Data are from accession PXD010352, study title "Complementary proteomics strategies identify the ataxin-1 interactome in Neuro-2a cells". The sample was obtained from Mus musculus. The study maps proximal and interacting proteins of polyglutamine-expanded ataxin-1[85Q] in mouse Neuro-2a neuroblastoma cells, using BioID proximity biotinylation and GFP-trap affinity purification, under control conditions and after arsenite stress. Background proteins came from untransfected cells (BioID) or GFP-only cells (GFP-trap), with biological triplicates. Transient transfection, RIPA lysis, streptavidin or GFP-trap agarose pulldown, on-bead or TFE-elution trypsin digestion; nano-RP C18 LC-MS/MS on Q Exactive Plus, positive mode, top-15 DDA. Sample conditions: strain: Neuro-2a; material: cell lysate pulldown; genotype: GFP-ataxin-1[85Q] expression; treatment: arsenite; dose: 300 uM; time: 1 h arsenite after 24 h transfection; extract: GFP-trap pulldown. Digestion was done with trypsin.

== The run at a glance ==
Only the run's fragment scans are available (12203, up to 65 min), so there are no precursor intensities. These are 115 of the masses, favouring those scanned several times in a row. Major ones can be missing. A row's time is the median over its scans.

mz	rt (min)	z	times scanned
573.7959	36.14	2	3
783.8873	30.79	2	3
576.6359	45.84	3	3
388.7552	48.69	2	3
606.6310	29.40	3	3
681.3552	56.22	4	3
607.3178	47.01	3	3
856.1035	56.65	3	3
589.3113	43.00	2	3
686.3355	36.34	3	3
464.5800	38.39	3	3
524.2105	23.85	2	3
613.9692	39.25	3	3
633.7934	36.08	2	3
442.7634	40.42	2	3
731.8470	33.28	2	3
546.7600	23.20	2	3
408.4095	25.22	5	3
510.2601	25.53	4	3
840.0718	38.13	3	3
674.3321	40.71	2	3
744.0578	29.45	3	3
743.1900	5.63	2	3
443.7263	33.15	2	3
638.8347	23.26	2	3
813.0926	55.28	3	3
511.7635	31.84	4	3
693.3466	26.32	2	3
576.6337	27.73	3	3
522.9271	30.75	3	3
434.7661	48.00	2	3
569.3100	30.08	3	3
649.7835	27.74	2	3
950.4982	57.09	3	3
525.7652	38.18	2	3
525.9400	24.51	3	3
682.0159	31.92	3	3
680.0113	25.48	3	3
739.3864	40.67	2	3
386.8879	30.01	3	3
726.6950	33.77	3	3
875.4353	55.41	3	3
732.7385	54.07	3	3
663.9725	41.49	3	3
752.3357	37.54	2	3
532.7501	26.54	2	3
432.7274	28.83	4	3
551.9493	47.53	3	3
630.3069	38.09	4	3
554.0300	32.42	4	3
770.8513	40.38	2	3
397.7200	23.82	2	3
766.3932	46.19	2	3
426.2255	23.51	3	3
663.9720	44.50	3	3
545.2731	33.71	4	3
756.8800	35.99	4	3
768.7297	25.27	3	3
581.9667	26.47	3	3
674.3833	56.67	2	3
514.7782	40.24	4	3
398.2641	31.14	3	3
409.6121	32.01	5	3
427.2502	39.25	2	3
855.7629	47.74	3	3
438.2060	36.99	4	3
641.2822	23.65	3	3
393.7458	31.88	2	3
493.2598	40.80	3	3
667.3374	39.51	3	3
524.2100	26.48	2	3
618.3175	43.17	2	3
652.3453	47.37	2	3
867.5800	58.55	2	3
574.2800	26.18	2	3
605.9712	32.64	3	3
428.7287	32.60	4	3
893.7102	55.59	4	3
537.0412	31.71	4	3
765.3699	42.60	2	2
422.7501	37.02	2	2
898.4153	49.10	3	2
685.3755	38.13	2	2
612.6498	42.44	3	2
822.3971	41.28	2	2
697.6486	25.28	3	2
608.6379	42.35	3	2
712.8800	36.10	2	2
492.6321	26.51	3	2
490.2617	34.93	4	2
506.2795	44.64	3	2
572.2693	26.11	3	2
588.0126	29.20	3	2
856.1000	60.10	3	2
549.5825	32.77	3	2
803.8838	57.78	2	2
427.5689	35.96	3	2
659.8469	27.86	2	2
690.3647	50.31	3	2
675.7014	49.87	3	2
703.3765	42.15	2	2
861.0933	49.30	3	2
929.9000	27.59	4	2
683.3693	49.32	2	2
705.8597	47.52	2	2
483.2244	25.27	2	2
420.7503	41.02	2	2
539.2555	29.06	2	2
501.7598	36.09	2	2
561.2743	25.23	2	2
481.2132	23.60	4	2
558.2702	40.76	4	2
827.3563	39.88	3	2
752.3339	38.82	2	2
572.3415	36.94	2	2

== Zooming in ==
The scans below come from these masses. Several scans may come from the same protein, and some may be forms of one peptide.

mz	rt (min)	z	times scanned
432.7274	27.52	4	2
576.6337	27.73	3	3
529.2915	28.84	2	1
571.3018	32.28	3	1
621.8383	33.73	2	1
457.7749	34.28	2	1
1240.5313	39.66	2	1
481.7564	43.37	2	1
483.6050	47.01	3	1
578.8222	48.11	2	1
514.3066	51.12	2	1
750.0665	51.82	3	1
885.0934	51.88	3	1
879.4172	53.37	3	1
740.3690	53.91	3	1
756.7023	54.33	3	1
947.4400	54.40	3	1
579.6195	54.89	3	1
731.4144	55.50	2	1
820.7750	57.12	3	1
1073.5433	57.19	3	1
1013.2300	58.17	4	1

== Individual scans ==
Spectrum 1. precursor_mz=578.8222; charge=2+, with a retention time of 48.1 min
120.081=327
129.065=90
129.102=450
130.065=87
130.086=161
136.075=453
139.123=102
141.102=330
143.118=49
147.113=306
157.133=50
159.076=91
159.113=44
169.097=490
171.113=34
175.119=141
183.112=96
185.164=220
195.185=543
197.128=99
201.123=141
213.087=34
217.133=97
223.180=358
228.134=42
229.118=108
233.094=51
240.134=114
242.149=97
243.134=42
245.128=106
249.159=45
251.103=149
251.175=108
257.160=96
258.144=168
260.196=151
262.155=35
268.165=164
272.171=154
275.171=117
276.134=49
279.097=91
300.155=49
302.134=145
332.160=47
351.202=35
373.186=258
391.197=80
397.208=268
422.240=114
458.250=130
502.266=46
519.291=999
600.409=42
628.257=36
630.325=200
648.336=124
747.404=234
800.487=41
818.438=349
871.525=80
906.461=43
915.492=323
Labelled peaks: 147.11 y1 +K, 275.17 y2 +Q, 422.24 y3 +F, 519.29 y4 +P, 648.34 y5 +E, 747.40 y6 +V, 818.44 y7 +A, 915.49 y8 +P, 458.25 y8++, 129.07 b2 +GA, 242.15 b3 +L, 129.10 y1-H2O, 130.09 y1-NH3, 257.16 y2-H2O, 258.14 y2-NH3, 502.27 y4-NH3, 630.33 y5-H2O, 268.17 int PAV, 300.16 int AVE, 373.19 int PFQ, 397.21 int PAVE, 120.08 F immonium
Sequences that fit:
1. GALPAVEPFQK (prob. 0.99)

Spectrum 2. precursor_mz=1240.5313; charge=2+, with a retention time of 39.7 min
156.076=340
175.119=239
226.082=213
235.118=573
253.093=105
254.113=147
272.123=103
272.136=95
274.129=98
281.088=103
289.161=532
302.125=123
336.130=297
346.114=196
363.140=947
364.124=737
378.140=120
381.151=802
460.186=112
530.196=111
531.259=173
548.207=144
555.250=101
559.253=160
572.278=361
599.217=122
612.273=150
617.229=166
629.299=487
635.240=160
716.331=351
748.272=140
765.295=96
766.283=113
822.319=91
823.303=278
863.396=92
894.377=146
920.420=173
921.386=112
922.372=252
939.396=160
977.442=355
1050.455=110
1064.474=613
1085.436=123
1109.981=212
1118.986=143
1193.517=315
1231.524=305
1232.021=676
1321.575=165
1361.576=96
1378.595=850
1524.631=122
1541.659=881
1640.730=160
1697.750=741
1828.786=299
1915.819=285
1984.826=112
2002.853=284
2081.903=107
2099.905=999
Labelled peaks: 175.12 y1 +R, 289.16 y2 +N, 572.28 y5 +PGE, 629.30 y6 +G, 716.33 y7 +S, 863.40 y8 +F, 920.42 y9 +G, 977.44 y10 +G, 1064.47 y11 +S, 1193.52 y12 +E, 1321.58 y13 +Q, 1378.60 y14 +G, 1541.66 y15 +Y, 1640.73 y16 +V, 1697.75 y17 +G, 1828.79 y18 +M, 1915.82 y19 +S, 2002.85 y20 +S, 2099.91 y21 +P, 1050.46 y21++, 1118.99 y22++ +H, 381.15 b3 +QDH, 939.40 b9, 272.14 y2-NH3, 555.25 y5-NH3, 612.27 y6-NH3, 1361.58 y14-NH3, 1524.63 y15-NH3, 1984.83 y20-H2O, 2081.90 y21-H2O, 1109.98 y22-H2O++, 226.08 b2-H2O, 363.14 b3-H2O, 364.12 b3-NH3, 548.21 b5-NH3, 635.24 b6-NH3, 765.30 b7-H2O, 766.28 b7-NH3, 822.32 b8-H2O, 823.30 b8-NH3, 921.39 b9-H2O, 922.37 b9-NH3, 1085.44 b10-NH3, 1231.52 precursor-H2O++, 1232.02 precursor-NH3++, 235.12 int HP, 253.09 int DH, 254.11 int PSS-H2O, 272.12 int PSS, 460.19 int PSSMG, 559.25 int PSSMGV
Sequences that fit:
1. QDHPSSMGVYGQESGGFSGPGENR (prob. 0.99)

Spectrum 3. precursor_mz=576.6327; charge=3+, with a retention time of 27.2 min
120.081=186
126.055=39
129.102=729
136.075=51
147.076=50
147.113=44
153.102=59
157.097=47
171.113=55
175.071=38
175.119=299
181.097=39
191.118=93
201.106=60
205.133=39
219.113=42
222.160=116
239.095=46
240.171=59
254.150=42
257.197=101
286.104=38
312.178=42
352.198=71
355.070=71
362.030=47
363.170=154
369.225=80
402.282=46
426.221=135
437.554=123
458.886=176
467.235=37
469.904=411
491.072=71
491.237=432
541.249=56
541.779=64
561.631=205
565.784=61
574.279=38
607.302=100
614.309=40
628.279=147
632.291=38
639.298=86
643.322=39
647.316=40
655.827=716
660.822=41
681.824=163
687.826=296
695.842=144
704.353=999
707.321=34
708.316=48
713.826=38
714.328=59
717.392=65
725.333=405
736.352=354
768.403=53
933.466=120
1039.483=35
Labelled peaks: 175.12 y1 +R, 369.23 y3 +PP, 614.31 y6 +GGM, 565.78 y10++, 639.30 y11++ +M[+15.9949], 687.83 y12++ +P, 458.89 y12+++, 736.35 y13++ +P, 491.24 y13+++, 257.20 b2 +KK, 129.10 b2++, 352.20 y3-NH3, 607.30 y11-CH4SO++, 655.83 y12-CH4SO++, 704.35 y13-CH4SO++, 240.17 b2-NH3
Sequences that fit:
1. KKPPM[+15.9949]NSMR[+28.0313]GGMPPR (prob. 0.80)
2. KKPPMNSM[+15.9949]R[+28.0313]GGMPPR (prob. 0.05)

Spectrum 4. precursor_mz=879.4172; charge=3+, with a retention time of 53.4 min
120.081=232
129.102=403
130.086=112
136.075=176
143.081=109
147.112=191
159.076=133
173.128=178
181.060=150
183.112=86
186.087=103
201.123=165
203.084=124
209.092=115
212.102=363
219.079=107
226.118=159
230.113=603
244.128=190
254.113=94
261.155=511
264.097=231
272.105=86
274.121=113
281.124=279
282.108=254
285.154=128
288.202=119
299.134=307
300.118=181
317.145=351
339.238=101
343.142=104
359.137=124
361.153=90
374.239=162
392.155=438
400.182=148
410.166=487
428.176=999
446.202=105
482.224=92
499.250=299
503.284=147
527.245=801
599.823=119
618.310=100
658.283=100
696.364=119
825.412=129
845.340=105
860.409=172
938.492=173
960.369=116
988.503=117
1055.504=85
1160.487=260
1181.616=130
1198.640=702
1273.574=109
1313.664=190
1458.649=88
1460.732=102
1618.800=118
Labelled peaks: 147.11 y1 +K, 261.16 y2 +N, 374.24 y3 +I, 503.28 y4 +E, 618.31 y5 +D, 860.41 y7 +NQ, 988.50 y8 +K, 1198.64 y10 +PL, 599.82 y10++, 1313.66 y11 +D, 1460.73 y12 +F, 1618.80 y14 +SA, 1055.50 y19++, 300.12 b3 +[-17.0265]-QST, 428.18 b4 +Q, 527.25 b5 +V, 658.28 b6 +M, 129.10 y1-H2O, 130.09 y1-NH3, 244.13 y2-NH3, 1181.62 y10-NH3, 181.06 b2-H2O, 282.11 b3-H2O, 410.17 b4-H2O, 400.18 a4, 499.25 a5, 143.08 int AA, 159.08 int AS, 203.08 int MA, 212.10 int TQ-H2O, 219.08 int SM, 230.11 int TQ, 274.12 int MAA, 299.13 int STQ-H2O, 317.15 int STQ, 339.24 int PLK, 361.15 int MAAS, 696.36 int PLKNQD, 120.08 F immonium
Sequences that fit:
1. [-17.0265]-QSTQVMAASMSAFDPLKNQDEINK (prob. 0.99)

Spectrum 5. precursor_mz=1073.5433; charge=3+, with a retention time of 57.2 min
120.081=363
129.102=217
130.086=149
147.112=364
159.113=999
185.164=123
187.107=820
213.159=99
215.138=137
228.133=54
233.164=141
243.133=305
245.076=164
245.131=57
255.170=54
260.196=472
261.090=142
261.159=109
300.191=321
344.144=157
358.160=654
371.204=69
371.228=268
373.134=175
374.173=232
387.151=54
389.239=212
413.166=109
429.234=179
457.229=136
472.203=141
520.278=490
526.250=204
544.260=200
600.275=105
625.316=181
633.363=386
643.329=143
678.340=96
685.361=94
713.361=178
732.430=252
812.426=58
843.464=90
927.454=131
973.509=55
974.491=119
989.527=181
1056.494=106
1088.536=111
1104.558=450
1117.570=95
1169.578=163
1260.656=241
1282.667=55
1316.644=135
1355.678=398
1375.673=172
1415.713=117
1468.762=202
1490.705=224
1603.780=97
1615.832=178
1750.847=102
Labelled peaks: 147.11 y1 +K, 260.20 y2 +L, 389.24 y3 +E, 520.28 y4 +M, 633.36 y5 +L, 732.43 y6 +V, 989.53 y8 +EQ, 1104.56 y9 +D, 1260.66 y11 +GV, 1375.67 y12 +D, 1490.71 y13 +D, 1603.78 y14 +L, 1750.85 y15 +F, 1117.57 y19++, 187.11 b2 +SV, 300.19 b3 +I, 429.23 b4 +E, 544.26 b5 +D, 643.33 b6 +V, 1355.68 b12, 678.34 b12++, 1468.76 b13 +I, 1615.83 b14 +F, 129.10 y1-H2O, 130.09 y1-NH3, 371.23 y3-H2O, 843.46 y7-NH3, 526.25 b5-H2O, 625.32 b6-H2O, 159.11 a2, 185.16 int VI-CO, 213.16 int VI, 215.14 int IE-CO, 228.13 int IN, 233.16 int IF-CO, 243.13 int IE, 245.08 int ED, 245.13 int LM, 261.09 int ME, 261.16 int IF, 344.14 int EDV, 358.16 int IED, 371.20 int DVR, 373.13 int DEQ, 374.17 int LME, 387.15 int DDGV, 457.23 int VIED, 472.20 int VDEQ, 120.08 F immonium
Sequences that fit:
1. SVIEDVINDVRDIFLDDGVDEQVLMELK (prob. 0.99)

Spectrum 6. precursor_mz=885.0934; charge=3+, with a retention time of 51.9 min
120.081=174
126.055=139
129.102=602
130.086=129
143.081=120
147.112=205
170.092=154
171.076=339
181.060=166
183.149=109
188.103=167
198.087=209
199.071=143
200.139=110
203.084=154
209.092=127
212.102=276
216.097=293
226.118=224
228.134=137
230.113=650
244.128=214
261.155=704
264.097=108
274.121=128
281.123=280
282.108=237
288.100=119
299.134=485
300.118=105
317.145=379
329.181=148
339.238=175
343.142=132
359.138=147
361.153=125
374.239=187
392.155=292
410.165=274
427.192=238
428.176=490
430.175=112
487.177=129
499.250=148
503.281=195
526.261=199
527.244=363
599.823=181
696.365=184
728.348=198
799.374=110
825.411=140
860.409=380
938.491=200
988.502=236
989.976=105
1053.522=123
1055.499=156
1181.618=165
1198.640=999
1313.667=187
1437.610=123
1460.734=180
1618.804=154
Relative to scan 4, the neutral mass is about 17.03 Da heavier. Recurring here: scan 4's y7, y8, y10, y10++, y11, y12, y14 and y19++. Shifted by that mass: scan 4's b3 to 317.15.
Labelled peaks: 147.11 y1 +K, 261.16 y2 +N, 374.24 y3 +I, 503.28 y4 +E, 860.41 y7 +NQD, 988.50 y8 +K, 1198.64 y10 +PL, 599.82 y10++, 1313.67 y11 +D, 1460.73 y12 +F, 1618.80 y14 +SA, 989.98 y18++, 1055.50 y19++ +M, 216.10 b2 +QS, 317.15 b3 +T, 129.10 y1-H2O, 130.09 y1-NH3, 244.13 y2-NH3, 1181.62 y10-NH3, 198.09 b2-H2O, 199.07 b2-NH3, 299.13 b3-H2O, 300.12 b3-NH3, 427.19 b4-H2O, 428.18 b4-NH3, 526.26 b5-H2O, 527.24 b5-NH3, 799.37 b8-H2O, 1437.61 b14-H2O, 188.10 a2, 143.08 int AA, 200.14 int QV-CO, 203.08 int MA, 212.10 int TQ-H2O, 228.13 int QV, 230.11 int TQ, 274.12 int MAA, 329.18 int TQV, 339.24 int PLK, 361.15 int MAAS, 487.18 int NQDE, 696.37 int PLKNQD, 120.08 F immonium
Sequences that fit:
1. QSTQVMAASMSAFDPLKNQDEINK (prob. 0.99)

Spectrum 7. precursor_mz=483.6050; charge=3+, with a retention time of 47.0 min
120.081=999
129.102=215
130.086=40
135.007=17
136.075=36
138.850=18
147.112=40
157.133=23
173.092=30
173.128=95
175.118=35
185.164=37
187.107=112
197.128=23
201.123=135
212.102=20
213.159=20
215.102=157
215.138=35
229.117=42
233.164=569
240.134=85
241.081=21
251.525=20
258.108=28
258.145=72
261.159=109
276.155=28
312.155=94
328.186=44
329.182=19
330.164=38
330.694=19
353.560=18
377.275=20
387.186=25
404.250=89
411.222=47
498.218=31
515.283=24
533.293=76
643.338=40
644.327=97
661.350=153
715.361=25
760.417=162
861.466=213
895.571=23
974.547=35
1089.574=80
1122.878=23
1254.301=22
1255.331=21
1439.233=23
Labelled peaks: 147.11 y1 +K, 276.16 y2 +E, 404.25 y3 +K, 533.29 y4 +E, 661.35 y5 +Q, 760.42 y6 +V, 861.47 y7 +T, 974.55 y8 +L, 1089.57 y9 +D, 261.16 b2 +FI, 129.10 y1-H2O, 130.09 y1-NH3, 258.15 y2-H2O, 515.28 y4-H2O, 643.34 y5-H2O, 644.33 y5-NH3, 233.16 a2, 173.13 int TV-CO, 185.16 int IV-CO, 187.11 int VD-CO, 197.13 int LT-H2O, 201.12 int TV, 213.16 int IV, 215.10 int VD, 215.14 int LT, 229.12 int DL, 258.11 int QE, 312.16 int DLT-H2O, 328.19 int IVD, 329.18 int TVQ, 330.16 int DLT, 387.19 int EKE, 120.08 F immonium
Sequences that fit:
1. FIVDLTVQEKEK (prob. 0.99)

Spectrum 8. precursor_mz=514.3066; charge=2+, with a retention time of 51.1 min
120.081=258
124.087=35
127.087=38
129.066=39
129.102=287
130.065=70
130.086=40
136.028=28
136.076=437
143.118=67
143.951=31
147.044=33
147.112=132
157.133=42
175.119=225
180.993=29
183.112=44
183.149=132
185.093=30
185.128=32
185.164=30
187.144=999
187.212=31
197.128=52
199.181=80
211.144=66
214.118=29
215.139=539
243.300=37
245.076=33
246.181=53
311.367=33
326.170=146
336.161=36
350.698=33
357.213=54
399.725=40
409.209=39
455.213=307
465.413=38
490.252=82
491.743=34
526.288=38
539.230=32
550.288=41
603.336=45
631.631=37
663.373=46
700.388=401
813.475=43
Labelled peaks: 147.11 y1 +K, 246.18 y2 +V, 490.25 y4 +DE, 603.34 y5 +L, 700.39 y6 +P, 350.70 y6++, 813.48 y7 +I, 215.14 b2 +TL, 129.10 y1-H2O, 130.09 y1-NH3, 357.21 y3-H2O, 197.13 b2-H2O, 187.14 a2, 183.15 int IP-CO, 211.14 int IP, 245.08 int DE, 326.17 int PLD, 455.21 int PLDE
Sequences that fit:
1. TLIPLDEVK (prob. 0.99)

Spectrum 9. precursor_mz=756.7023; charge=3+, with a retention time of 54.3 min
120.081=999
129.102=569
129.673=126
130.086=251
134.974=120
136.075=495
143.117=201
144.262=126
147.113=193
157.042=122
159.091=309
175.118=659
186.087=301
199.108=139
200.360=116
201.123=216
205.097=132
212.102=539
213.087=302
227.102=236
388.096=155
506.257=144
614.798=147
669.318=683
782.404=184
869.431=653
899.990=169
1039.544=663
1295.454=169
Labelled peaks: 175.12 y1 +R, 506.26 y4 +TTE, 669.32 y5 +Y, 782.40 y6 +L, 869.43 y7 +S, 1039.54 y9 +GL, 186.09 b2 +AN, 201.12 int LS, 205.10 int FG, 212.10 int NP, 213.09 int PD, 120.08 F immonium, 136.08 Y immonium
Sequences that fit:
1. ANPDPNTCLGVFGLSLYTTER (prob. 0.90)

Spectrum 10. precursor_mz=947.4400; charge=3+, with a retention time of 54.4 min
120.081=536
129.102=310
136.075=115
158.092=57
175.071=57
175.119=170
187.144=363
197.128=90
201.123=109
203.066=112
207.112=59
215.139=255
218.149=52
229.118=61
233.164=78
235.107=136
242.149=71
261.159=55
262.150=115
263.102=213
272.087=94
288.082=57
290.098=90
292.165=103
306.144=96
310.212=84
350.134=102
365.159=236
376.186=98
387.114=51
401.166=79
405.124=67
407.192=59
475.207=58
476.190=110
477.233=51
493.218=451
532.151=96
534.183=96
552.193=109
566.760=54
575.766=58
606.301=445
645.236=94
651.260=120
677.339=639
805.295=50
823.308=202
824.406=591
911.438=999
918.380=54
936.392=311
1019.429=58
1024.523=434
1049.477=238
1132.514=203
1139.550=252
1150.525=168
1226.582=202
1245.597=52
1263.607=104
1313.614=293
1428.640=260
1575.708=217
Labelled peaks: 175.12 y1 +R, 262.15 y2 +S, 365.16 y3 +C, 493.22 y4 +Q, 606.30 y5 +I, 677.34 y6 +A, 824.41 y7 +F, 911.44 y8 +S, 1024.52 y9 +L, 1139.55 y10 +D, 1226.58 y11 +S, 1313.61 y12 +S, 1428.64 y13 +D, 1575.71 y14 +F, 292.17 b2 +YK, 407.19 b3 +D, 651.26 b5 +ED, 823.31 b7 +GD, 936.39 b8 +L, 1049.48 b9 +I, 1150.53 b10 +T, 575.77 b10++, 1263.61 b11 +I, 158.09 y1-NH3, 475.21 y4-H2O, 476.19 y4-NH3, 805.30 b7-H2O, 918.38 b8-H2O, 1132.51 b10-H2O, 566.76 b10-H2O++, 1245.60 b11-H2O, 175.07 int SS, 187.14 int IT-CO, 197.13 int IT-H2O, 201.12 int LS, 203.07 int DS, 207.11 int SF-CO, 215.14 int IT, 229.12 int DL, 233.16 int IF-CO, 235.11 int SF, 242.15 int IQ, 261.16 int IF, 263.10 int FD, 272.09 int DSS-H2O, 288.08 int DGD, 290.10 int DSS, 306.14 int SFA, 350.13 int FDS, 376.19 int IFD, 401.17 int DGDL, 405.12 int DSSD, 477.23 int TIFD, 120.08 F immonium, 136.08 Y immonium
Sequences that fit:
1. YKDEDGDLITIFDSSDLSFAIQCSR selected as M+2 (prob. 0.99)

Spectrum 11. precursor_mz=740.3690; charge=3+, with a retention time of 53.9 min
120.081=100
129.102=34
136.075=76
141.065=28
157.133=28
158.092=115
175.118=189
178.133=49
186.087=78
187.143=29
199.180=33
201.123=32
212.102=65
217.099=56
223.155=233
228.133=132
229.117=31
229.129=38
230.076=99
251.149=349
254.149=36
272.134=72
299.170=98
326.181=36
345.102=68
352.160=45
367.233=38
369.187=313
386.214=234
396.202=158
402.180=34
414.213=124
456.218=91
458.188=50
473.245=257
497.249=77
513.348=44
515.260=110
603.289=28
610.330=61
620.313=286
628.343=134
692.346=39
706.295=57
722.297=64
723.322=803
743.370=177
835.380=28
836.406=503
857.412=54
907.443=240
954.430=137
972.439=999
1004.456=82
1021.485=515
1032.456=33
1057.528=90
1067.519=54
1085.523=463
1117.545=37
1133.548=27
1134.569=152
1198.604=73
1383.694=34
Labelled peaks: 175.12 y1 +R, 386.21 y3 +PN, 473.25 y4 +S, 620.31 y5 +F, 723.32 y6 +C, 836.41 y7 +L, 907.44 y8 +A, 1021.49 y9 +N, 1134.57 y10 +I, 251.15 b2 +HL, 414.21 b3 +Y, 515.26 b4 +T, 628.34 b5 +L, 743.37 b6 +D, 857.41 b8 +GG, 972.44 b9 +D, 1085.52 b10 +I, 1198.60 b11 +I, 1383.69 b13 +NA, 692.35 b13++, 158.09 y1-NH3, 272.13 y2-NH3, 369.19 y3-NH3, 456.22 y4-NH3, 603.29 y5-NH3, 706.30 y6-NH3, 1004.46 y9-NH3, 1117.55 y10-NH3, 396.20 b3-H2O, 497.25 b4-H2O, 610.33 b5-H2O, 954.43 b9-H2O, 1067.52 b10-H2O, 223.16 a2, 1057.53 a10, 186.09 int NA, 201.12 int LD-CO, 212.10 int PN, 217.10 int LC, 228.13 int IN, 229.12 int LD, 230.08 int DGG, 299.17 int INA, 345.10 int DGGD, 402.18 int NALC, 120.08 F immonium, 136.08 Y immonium
Sequences that fit:
1. HLYTLDGGDIINALCFSPNR (prob. 0.99)

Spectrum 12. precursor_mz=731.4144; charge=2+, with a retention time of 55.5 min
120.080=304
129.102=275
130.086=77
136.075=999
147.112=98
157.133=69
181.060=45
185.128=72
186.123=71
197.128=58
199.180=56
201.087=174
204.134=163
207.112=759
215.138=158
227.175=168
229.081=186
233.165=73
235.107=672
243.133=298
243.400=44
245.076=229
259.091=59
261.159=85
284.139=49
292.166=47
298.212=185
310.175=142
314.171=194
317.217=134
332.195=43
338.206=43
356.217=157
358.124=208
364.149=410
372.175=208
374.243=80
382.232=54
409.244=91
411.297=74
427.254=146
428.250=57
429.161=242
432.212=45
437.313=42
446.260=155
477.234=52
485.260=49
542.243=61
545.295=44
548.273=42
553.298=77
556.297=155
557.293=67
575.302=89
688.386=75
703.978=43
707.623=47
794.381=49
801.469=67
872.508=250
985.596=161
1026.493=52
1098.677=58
Labelled peaks: 147.11 y1 +K, 204.13 y2 +G, 317.22 y3 +L, 446.26 y4 +E, 575.30 y5 +E, 688.39 y6 +I, 801.47 y7 +I, 872.51 y8 +A, 985.60 y9 +L, 1098.68 y10 +L, 235.11 b2 +YA, 364.15 b3 +E, 477.23 b4 +L, 129.10 y1-H2O, 130.09 y1-NH3, 186.12 y2-H2O, 428.25 y4-H2O, 557.29 y5-H2O, 207.11 a2, 157.13 int LA-CO, 185.13 int LA, 199.18 int LL-CO, 201.09 int AE, 215.14 int EL-CO, 227.18 int LL, 243.13 int EL, 259.09 int EE, 298.21 int LLA, 314.17 int AEL, 338.21 int ELL-H2O, 356.22 int ELL, 372.18 int IEE, 411.30 int LLAI, 427.25 int AELL, 485.26 int IIEE, 136.08 Y immonium
Sequences that fit:
1. YAELLAIIEELGK (prob. 0.99)

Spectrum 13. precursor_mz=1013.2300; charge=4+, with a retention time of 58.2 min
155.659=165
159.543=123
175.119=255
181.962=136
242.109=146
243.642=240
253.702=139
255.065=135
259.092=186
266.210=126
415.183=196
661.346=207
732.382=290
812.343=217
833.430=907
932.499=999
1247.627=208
Labelled peaks: 175.12 y1 +R, 661.35 y6, 732.38 y7 +A, 833.43 y8 +T, 932.50 y9 +V, 812.34 b7, 259.09 int EE, 415.18 int IADD
Sequences that fit:
1. EVDPNEQLDEDVEEMLLQIADDFIESVVTAACQLAR selected as M+2 (prob. 0.40)
2. EVDPNEQLDEDVEEMLLQ[+0.9840]IADDFIESVVTAACQLAR selected as M+1 (prob. 0.10)
3. EVDPN[+0.9840]EQLDEDVEEMLLQIADDFIESVVTAACQLAR selected as M+1 (prob. 0.05)

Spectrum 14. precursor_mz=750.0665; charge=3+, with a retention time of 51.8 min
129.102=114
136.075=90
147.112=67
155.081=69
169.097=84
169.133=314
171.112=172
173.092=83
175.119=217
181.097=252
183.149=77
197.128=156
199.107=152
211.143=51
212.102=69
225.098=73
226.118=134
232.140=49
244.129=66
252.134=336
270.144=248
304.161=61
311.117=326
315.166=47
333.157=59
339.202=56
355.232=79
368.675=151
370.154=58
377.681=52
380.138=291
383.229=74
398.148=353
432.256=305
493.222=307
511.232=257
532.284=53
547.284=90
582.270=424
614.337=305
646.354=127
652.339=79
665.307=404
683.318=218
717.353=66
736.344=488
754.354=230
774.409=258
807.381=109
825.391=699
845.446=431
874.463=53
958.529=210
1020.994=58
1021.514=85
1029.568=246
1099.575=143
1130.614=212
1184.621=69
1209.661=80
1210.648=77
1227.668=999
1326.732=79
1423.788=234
Labelled peaks: 147.11 y1 +K, 432.26 y3 +RE, 547.28 y4 +D, 646.35 y5 +V, 774.41 y6 +Q, 845.45 y7 +A, 958.53 y8 +L, 1029.57 y9 +A, 1130.61 y10 +T, 1227.67 y11 +P, 614.34 y11++, 1326.73 y12 +V, 1423.79 y13 +P, 311.12 b2 +[+42.0106]-MH, 398.15 b3 +S, 511.23 b4 +L, 582.27 b5 +A, 683.32 b6 +T, 754.35 b7 +A, 377.68 b7++, 825.39 b8 +A, 1021.51 b10 +PV, 129.10 y1-H2O, 315.17 y5-NH3++, 1209.66 y11-H2O, 1210.65 y11-NH3, 380.14 b3-H2O, 493.22 b4-H2O, 665.31 b6-H2O, 333.16 b6-H2O++, 736.34 b7-H2O, 368.68 b7-H2O++, 807.38 b8-H2O, 370.15 a3, 155.08 int AT-H2O, 169.10 int AP, 169.13 int PV-CO, 171.11 int PT-CO, 173.09 int AT, 181.10 int PT-H2O, 197.13 int PV, 199.11 int PT, 225.10 int HS, 226.12 int ATA-H2O, 244.13 int ATA, 252.13 int PTA-H2O, 270.14 int PTA, 339.20 int AAPV, 383.23 int PTAL
Sequences that fit:
1. [+42.0106]-MHSLATAAPVPTALAQVDREK (prob. 0.99)

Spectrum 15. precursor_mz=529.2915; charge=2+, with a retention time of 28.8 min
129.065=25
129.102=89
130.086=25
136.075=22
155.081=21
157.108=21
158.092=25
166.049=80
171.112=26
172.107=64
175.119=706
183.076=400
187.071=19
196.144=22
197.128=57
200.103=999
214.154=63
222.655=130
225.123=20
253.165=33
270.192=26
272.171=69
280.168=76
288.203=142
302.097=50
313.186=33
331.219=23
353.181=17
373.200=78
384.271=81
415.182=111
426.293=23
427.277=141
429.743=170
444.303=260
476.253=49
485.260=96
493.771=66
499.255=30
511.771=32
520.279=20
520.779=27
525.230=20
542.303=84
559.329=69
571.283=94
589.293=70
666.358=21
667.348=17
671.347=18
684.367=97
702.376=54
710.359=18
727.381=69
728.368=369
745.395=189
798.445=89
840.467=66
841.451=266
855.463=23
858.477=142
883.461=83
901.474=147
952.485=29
Labelled peaks: 175.12 y1 +R, 331.22 y2 +R, 444.30 y3 +I, 559.33 y4 +D, 280.17 y4++, 745.40 y6 +GE, 373.20 y6++, 858.48 y7 +L, 429.74 y7++, 493.77 y8++ +Q, 200.10 b2 +AQ, 313.19 b3 +L, 499.26 b5 +GE, 883.46 b8 +DIR, 157.11 y1-H2O, 158.09 y1-NH3, 426.29 y3-H2O, 427.28 y3-NH3, 542.30 y4-NH3, 671.35 y5-NH3, 727.38 y6-H2O, 728.37 y6-NH3, 840.47 y7-H2O, 841.45 y7-NH3, 485.26 y8-NH3++, 183.08 b2-NH3, 353.18 b4-NH3, 172.11 a2, 855.46 a8, 520.78 precursor-NH3++, 171.11 int LG, 187.07 int GE, 270.19 int IR, 302.10 int GED, 415.18 int LGED
Sequences that fit:
1. AQLGEDIRR (prob. 0.99)

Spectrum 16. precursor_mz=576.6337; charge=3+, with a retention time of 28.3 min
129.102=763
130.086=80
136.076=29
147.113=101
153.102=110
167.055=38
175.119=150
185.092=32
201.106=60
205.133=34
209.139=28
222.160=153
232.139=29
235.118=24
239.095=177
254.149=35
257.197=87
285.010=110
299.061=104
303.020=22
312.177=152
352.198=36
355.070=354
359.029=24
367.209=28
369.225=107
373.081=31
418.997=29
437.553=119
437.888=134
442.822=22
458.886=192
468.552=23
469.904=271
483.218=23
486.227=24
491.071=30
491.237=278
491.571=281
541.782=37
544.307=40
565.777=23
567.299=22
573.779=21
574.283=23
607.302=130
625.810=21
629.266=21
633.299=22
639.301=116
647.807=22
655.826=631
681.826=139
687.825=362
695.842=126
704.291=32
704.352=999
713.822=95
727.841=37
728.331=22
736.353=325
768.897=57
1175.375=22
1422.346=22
Labelled peaks: 175.12 y1 +R, 369.23 y3 +PP, 573.78 y10++, 639.30 y11++ +M, 687.83 y12++ +P, 458.89 y12+++, 736.35 y13++ +P, 491.24 y13+++, 257.20 b2 +KK, 129.10 b2++, 352.20 y3-NH3, 541.78 y10-CH4SO++, 607.30 y11-CH4SO++, 655.83 y12-CH4SO++, 704.35 y13-CH4SO++, 727.84 y13-NH3++, 491.57 y13+++ isotope, 574.28 y10++ isotope
Sequences that fit:
1. KKPPMNSMR[+28.0313]GGM[+15.9949]PPR (prob. 0.15)
2. KKPPMNSM[+15.9949]R[+28.0313]GGMPPR (prob. 0.15)
3. KKPPM[+15.9949]NSMR[+28.0313]GGMPPR (prob. 0.05)

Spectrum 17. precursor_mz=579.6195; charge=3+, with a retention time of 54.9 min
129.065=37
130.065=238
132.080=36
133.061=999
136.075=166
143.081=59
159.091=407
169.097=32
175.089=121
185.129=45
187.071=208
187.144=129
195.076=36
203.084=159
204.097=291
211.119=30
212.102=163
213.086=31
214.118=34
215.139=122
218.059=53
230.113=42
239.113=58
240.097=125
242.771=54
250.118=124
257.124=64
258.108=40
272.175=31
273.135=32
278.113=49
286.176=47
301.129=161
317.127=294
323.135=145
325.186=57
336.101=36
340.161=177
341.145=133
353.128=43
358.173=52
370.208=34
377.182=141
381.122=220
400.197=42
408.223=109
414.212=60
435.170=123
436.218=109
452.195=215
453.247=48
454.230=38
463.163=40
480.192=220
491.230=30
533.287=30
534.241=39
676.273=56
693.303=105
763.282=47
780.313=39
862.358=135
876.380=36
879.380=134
Labelled peaks: 133.06 y1 +N, 204.10 y2 +A, 203.08 b2 +VC, 317.13 b3 +N, 480.19 b4 +Y, 693.30 b6 +VN, 879.38 b7 +W, 187.07 y2-NH3, 257.12 y3-H2O, 258.11 y3-NH3, 370.21 y4-H2O, 463.16 b4-NH3, 676.27 b6-NH3, 862.36 b7-NH3, 175.09 a2, 452.20 a4, 143.08 int AA, 185.13 int IA, 187.14 int TI-CO, 212.10 int QT-H2O, 214.12 int VN, 215.14 int TI, 218.06 int CN, 230.11 int QT, 250.12 int NY-CO, 273.14 int NW-CO, 278.11 int NY, 286.18 int TIA, 301.13 int NW, 340.16 int QQT-H2O, 358.17 int QQT, 377.18 int NYV, 381.12 int CNY, 400.20 int VNW, 414.21 int NWI, 136.08 Y immonium, 159.09 W immonium
Sequences that fit:
1. VCNYVNWIQQTIAAN (prob. 0.99)

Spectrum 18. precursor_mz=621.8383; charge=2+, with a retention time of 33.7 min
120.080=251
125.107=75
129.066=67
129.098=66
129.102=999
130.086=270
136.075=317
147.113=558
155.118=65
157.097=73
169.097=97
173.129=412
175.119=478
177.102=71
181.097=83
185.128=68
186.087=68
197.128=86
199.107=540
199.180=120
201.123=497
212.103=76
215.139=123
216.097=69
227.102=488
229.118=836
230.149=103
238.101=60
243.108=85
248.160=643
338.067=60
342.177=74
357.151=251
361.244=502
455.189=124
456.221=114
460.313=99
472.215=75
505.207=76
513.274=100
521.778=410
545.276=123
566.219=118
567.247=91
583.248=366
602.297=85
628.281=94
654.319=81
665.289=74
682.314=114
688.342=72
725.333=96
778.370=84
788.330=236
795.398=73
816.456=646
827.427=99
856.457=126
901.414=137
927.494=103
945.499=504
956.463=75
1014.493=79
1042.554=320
Labelled peaks: 147.11 y1 +K, 248.16 y2 +T, 361.24 y3 +L, 460.31 y4 +V, 816.46 y7 +NNQ, 945.50 y8 +E, 1042.55 y9 +P, 521.78 y9++, 201.12 b2 +LS, 129.10 y1-H2O, 130.09 y1-NH3, 230.15 y2-H2O, 927.49 y8-H2O, 173.13 a2, 342.18 int NQV, 357.15 int NNQ, 455.19 int PENN, 456.22 int NNQV, 583.25 int PENNQ, 682.31 int PENNQV
Sequences that fit:
1. LSPENNQVLTK (prob. 0.99)

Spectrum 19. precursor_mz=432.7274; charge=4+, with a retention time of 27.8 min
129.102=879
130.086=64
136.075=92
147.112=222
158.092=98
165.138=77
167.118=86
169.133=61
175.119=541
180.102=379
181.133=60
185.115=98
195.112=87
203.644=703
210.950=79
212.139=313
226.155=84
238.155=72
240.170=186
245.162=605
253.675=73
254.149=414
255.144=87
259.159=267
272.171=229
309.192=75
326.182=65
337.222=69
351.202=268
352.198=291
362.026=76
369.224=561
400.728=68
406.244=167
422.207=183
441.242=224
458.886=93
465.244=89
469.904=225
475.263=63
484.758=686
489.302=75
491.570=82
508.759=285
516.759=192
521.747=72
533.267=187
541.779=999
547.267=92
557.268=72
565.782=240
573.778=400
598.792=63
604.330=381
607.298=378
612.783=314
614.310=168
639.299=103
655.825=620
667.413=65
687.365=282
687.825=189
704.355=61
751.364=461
Labelled peaks: 175.12 y1 +R, 272.17 y2 +P, 369.22 y3 +P, 185.12 y3++, 614.31 y6 +GGM, 465.24 y8++ +MR[+28.0313], 508.76 y9++ +S, 565.78 y10++ +N, 639.30 y11++ +M[+15.9949], 687.83 y12++ +P, 458.89 y12+++, 129.10 b2++ +KK, 226.16 b4++ +PP, 158.09 y1-NH3, 255.14 y2-NH3, 352.20 y3-NH3, 557.27 y10-NH3++, 607.30 y11-CH4SO++, 655.83 y12-CH4SO++, 240.17 b2-NH3, 337.22 b3-NH3
Sequences that fit:
1. KKPPM[+15.9949]NSMR[+28.0313]GGMPPR (prob. 0.65)
2. KKPPMNSM[+15.9949]R[+28.0313]GGMPPR (prob. 0.25)

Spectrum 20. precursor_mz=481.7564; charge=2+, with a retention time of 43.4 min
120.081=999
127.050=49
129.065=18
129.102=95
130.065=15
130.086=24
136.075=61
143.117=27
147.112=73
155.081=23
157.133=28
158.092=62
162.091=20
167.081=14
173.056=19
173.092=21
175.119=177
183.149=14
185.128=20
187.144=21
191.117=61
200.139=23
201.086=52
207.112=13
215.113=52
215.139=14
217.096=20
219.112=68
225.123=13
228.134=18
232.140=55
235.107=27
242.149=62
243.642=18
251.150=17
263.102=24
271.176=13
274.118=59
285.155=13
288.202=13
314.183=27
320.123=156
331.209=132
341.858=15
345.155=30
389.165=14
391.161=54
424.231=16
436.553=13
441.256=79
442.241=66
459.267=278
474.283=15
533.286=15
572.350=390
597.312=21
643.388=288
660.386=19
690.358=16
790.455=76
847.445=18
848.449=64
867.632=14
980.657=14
Labelled peaks: 175.12 y1 +R, 288.20 y2 +L, 459.27 y4 +GN, 572.35 y5 +L, 219.11 b2 +AF, 391.16 b4 +GD, 158.09 y1-NH3, 271.18 y2-NH3, 441.26 y4-H2O, 442.24 y4-NH3, 191.12 a2, 173.06 int GD, 200.14 int NL-CO, 228.13 int NL, 285.16 int LGN, 320.12 int FGD, 120.08 F immonium
Sequences that fit:
1. AFGDLGNLR (prob. 0.98)

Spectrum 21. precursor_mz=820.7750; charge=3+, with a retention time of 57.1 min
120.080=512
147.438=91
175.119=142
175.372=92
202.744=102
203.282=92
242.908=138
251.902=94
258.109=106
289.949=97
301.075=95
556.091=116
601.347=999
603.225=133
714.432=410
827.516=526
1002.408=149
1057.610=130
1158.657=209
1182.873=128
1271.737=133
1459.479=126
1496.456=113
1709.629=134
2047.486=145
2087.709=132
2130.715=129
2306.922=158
Labelled peaks: 175.12 y1 +R, 601.35 y5, 714.43 y6 +I, 827.52 y7 +I, 1057.61 y9 +TE, 1158.66 y10 +T, 1271.74 y11 +L, 603.23 b5, 258.11 int EQ, 120.08 F immonium
Sequences that fit:
1. TDEQEVINFLLTTEIIPLCLR (prob. 0.90)

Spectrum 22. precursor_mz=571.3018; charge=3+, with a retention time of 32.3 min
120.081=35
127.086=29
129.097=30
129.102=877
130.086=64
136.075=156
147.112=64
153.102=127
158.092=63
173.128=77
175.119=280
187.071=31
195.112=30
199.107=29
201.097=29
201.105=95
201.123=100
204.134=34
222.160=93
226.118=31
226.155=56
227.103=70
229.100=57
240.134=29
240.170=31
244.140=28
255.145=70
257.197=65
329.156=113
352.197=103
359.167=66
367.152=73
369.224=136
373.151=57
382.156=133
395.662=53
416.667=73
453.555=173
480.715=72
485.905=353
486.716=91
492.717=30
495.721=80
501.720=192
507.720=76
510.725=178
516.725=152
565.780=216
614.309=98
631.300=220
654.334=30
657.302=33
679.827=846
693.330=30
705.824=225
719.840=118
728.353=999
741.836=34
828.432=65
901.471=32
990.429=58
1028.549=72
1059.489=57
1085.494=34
Labelled peaks: 175.12 y1 +R, 369.22 y3 +PP, 614.31 y6 +GGM, 565.78 y10++, 631.30 y11++ +M, 679.83 y12++ +P, 453.56 y12+++, 728.35 y13++ +P, 485.91 y13+++, 257.20 b2 +KK, 129.10 b2++, 226.16 b4++ +PP, 158.09 y1-NH3, 255.15 y2-NH3, 352.20 y3-NH3, 719.84 y13-NH3++, 240.17 b2-NH3, 195.11 int PP, 201.11 int PM-CO, 229.10 int PM
Sequences that fit:
1. KKPPMNSMR[+28.0313]GGMPPR (prob. 0.85)

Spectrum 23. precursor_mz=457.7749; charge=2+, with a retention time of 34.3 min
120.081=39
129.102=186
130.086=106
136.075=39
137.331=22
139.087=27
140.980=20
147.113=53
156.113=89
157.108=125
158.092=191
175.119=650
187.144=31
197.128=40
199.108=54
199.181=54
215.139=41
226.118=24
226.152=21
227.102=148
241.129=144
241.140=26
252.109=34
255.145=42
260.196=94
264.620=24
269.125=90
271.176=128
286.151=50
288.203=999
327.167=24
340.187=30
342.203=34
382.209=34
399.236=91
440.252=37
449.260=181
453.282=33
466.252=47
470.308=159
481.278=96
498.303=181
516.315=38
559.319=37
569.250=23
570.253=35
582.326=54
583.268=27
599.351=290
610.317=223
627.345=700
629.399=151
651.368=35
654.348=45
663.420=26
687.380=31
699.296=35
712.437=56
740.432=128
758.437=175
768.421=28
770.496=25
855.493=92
Labelled peaks: 175.12 y1 +R, 288.20 y2 +L, 516.32 y4 +VE, 629.40 y5 +L, 758.44 y6 +E, 286.15 b2 +RE, 399.24 b3 +L, 498.30 b4 +V, 627.35 b5 +E, 740.43 b6 +L, 157.11 y1-H2O, 158.09 y1-NH3, 271.18 y2-NH3, 269.13 b2-NH3, 382.21 b3-NH3, 481.28 b4-NH3, 241.14 b4-NH3++, 610.32 b5-NH3, 470.31 a4, 599.35 a5, 712.44 a6, 449.26 precursor-NH3++, 342.20 int ELV
Sequences that fit:
1. RELVELR (prob. 0.99)

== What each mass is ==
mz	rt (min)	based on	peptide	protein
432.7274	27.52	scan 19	KKPPM[+15.9949]NSMR[+28.0313]GGMPPR (site uncertain)	Ewsr1
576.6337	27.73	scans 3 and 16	KKPPM[+15.9949]NSMR[+28.0313]GGMPPR (site uncertain)	Ewsr1
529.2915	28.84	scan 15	AQLGEDIRR	Tfg
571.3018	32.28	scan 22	KKPPMNSMR[+28.0313]GGMPPR	Ewsr1
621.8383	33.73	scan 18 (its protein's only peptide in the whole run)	LSPENNQVLTK	Taf12 (rests on one peptide)
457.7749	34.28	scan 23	RELVELR	Tfg
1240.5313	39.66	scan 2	QDHPSSMGVYGQESGGFSGPGENR	Ewsr1
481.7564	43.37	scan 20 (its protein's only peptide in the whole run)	AFGDLGNLR	Slitrk5 (rests on one peptide)
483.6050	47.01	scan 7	FIVDLTVQEKEK	Eef1e1
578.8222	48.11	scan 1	GALPAVEPFQK	Polr1d
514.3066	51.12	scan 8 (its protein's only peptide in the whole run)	TLIPLDEVK	Ipo4 (rests on one peptide)
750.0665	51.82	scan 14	[+42.0106]-MHSLATAAPVPTALAQVDREK	Cnot9
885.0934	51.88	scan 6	QSTQVMAASMSAFDPLKNQDEINK	Tfg
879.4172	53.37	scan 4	[-17.0265]-QSTQVMAASMSAFDPLKNQDEINK	Tfg
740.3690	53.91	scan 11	HLYTLDGGDIINALCFSPNR	Rack1
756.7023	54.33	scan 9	ANPDPNTCLGVFGLSLYTTER	Tra2a
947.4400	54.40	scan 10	YKDEDGDLITIFDSSDLSFAIQCSR selected as M+2	Tfg
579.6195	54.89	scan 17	VCNYVNWIQQTIAAN	Trypsin (P00761) of Sus scrofa, a contaminant
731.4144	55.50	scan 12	YAELLAIIEELGK	Cdk2ap1
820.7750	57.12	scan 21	TDEQEVINFLLTTEIIPLCLR	Cnot9
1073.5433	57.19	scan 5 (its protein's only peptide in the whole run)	SVIEDVINDVRDIFLDDGVDEQVLMELK	Gtf2a1 (rests on one peptide)
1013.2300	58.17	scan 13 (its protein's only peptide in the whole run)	EVDPNEQLDEDVEEMLLQIADDFIESVVTAACQLAR selected as M+2 (only a guess)	Taf12, if the peptide is right (rests on one peptide)

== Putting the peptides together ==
- Scans 2, 3, 19 and 22: 2 peptides of RNA-binding protein EWS (Ewsr1, Q61545). These scans cover residues 269-292 and 446-460 of its 655 residues. Scan 16 may belong here too.
- Scans 4, 6, 10, 15 and 23: 4 peptides of TFG protein (Tfg, Q9Z1A1). These scans cover residues 15-23, 58-82, 107-113 and 157-180 of its 397 residues.
- Scans 14 and 21: 2 peptides of CCR4-NOT transcription complex subunit 9 (Cnot9, Q9JKY0). These scans cover residues 1-21 and 149-169 of its 299 residues.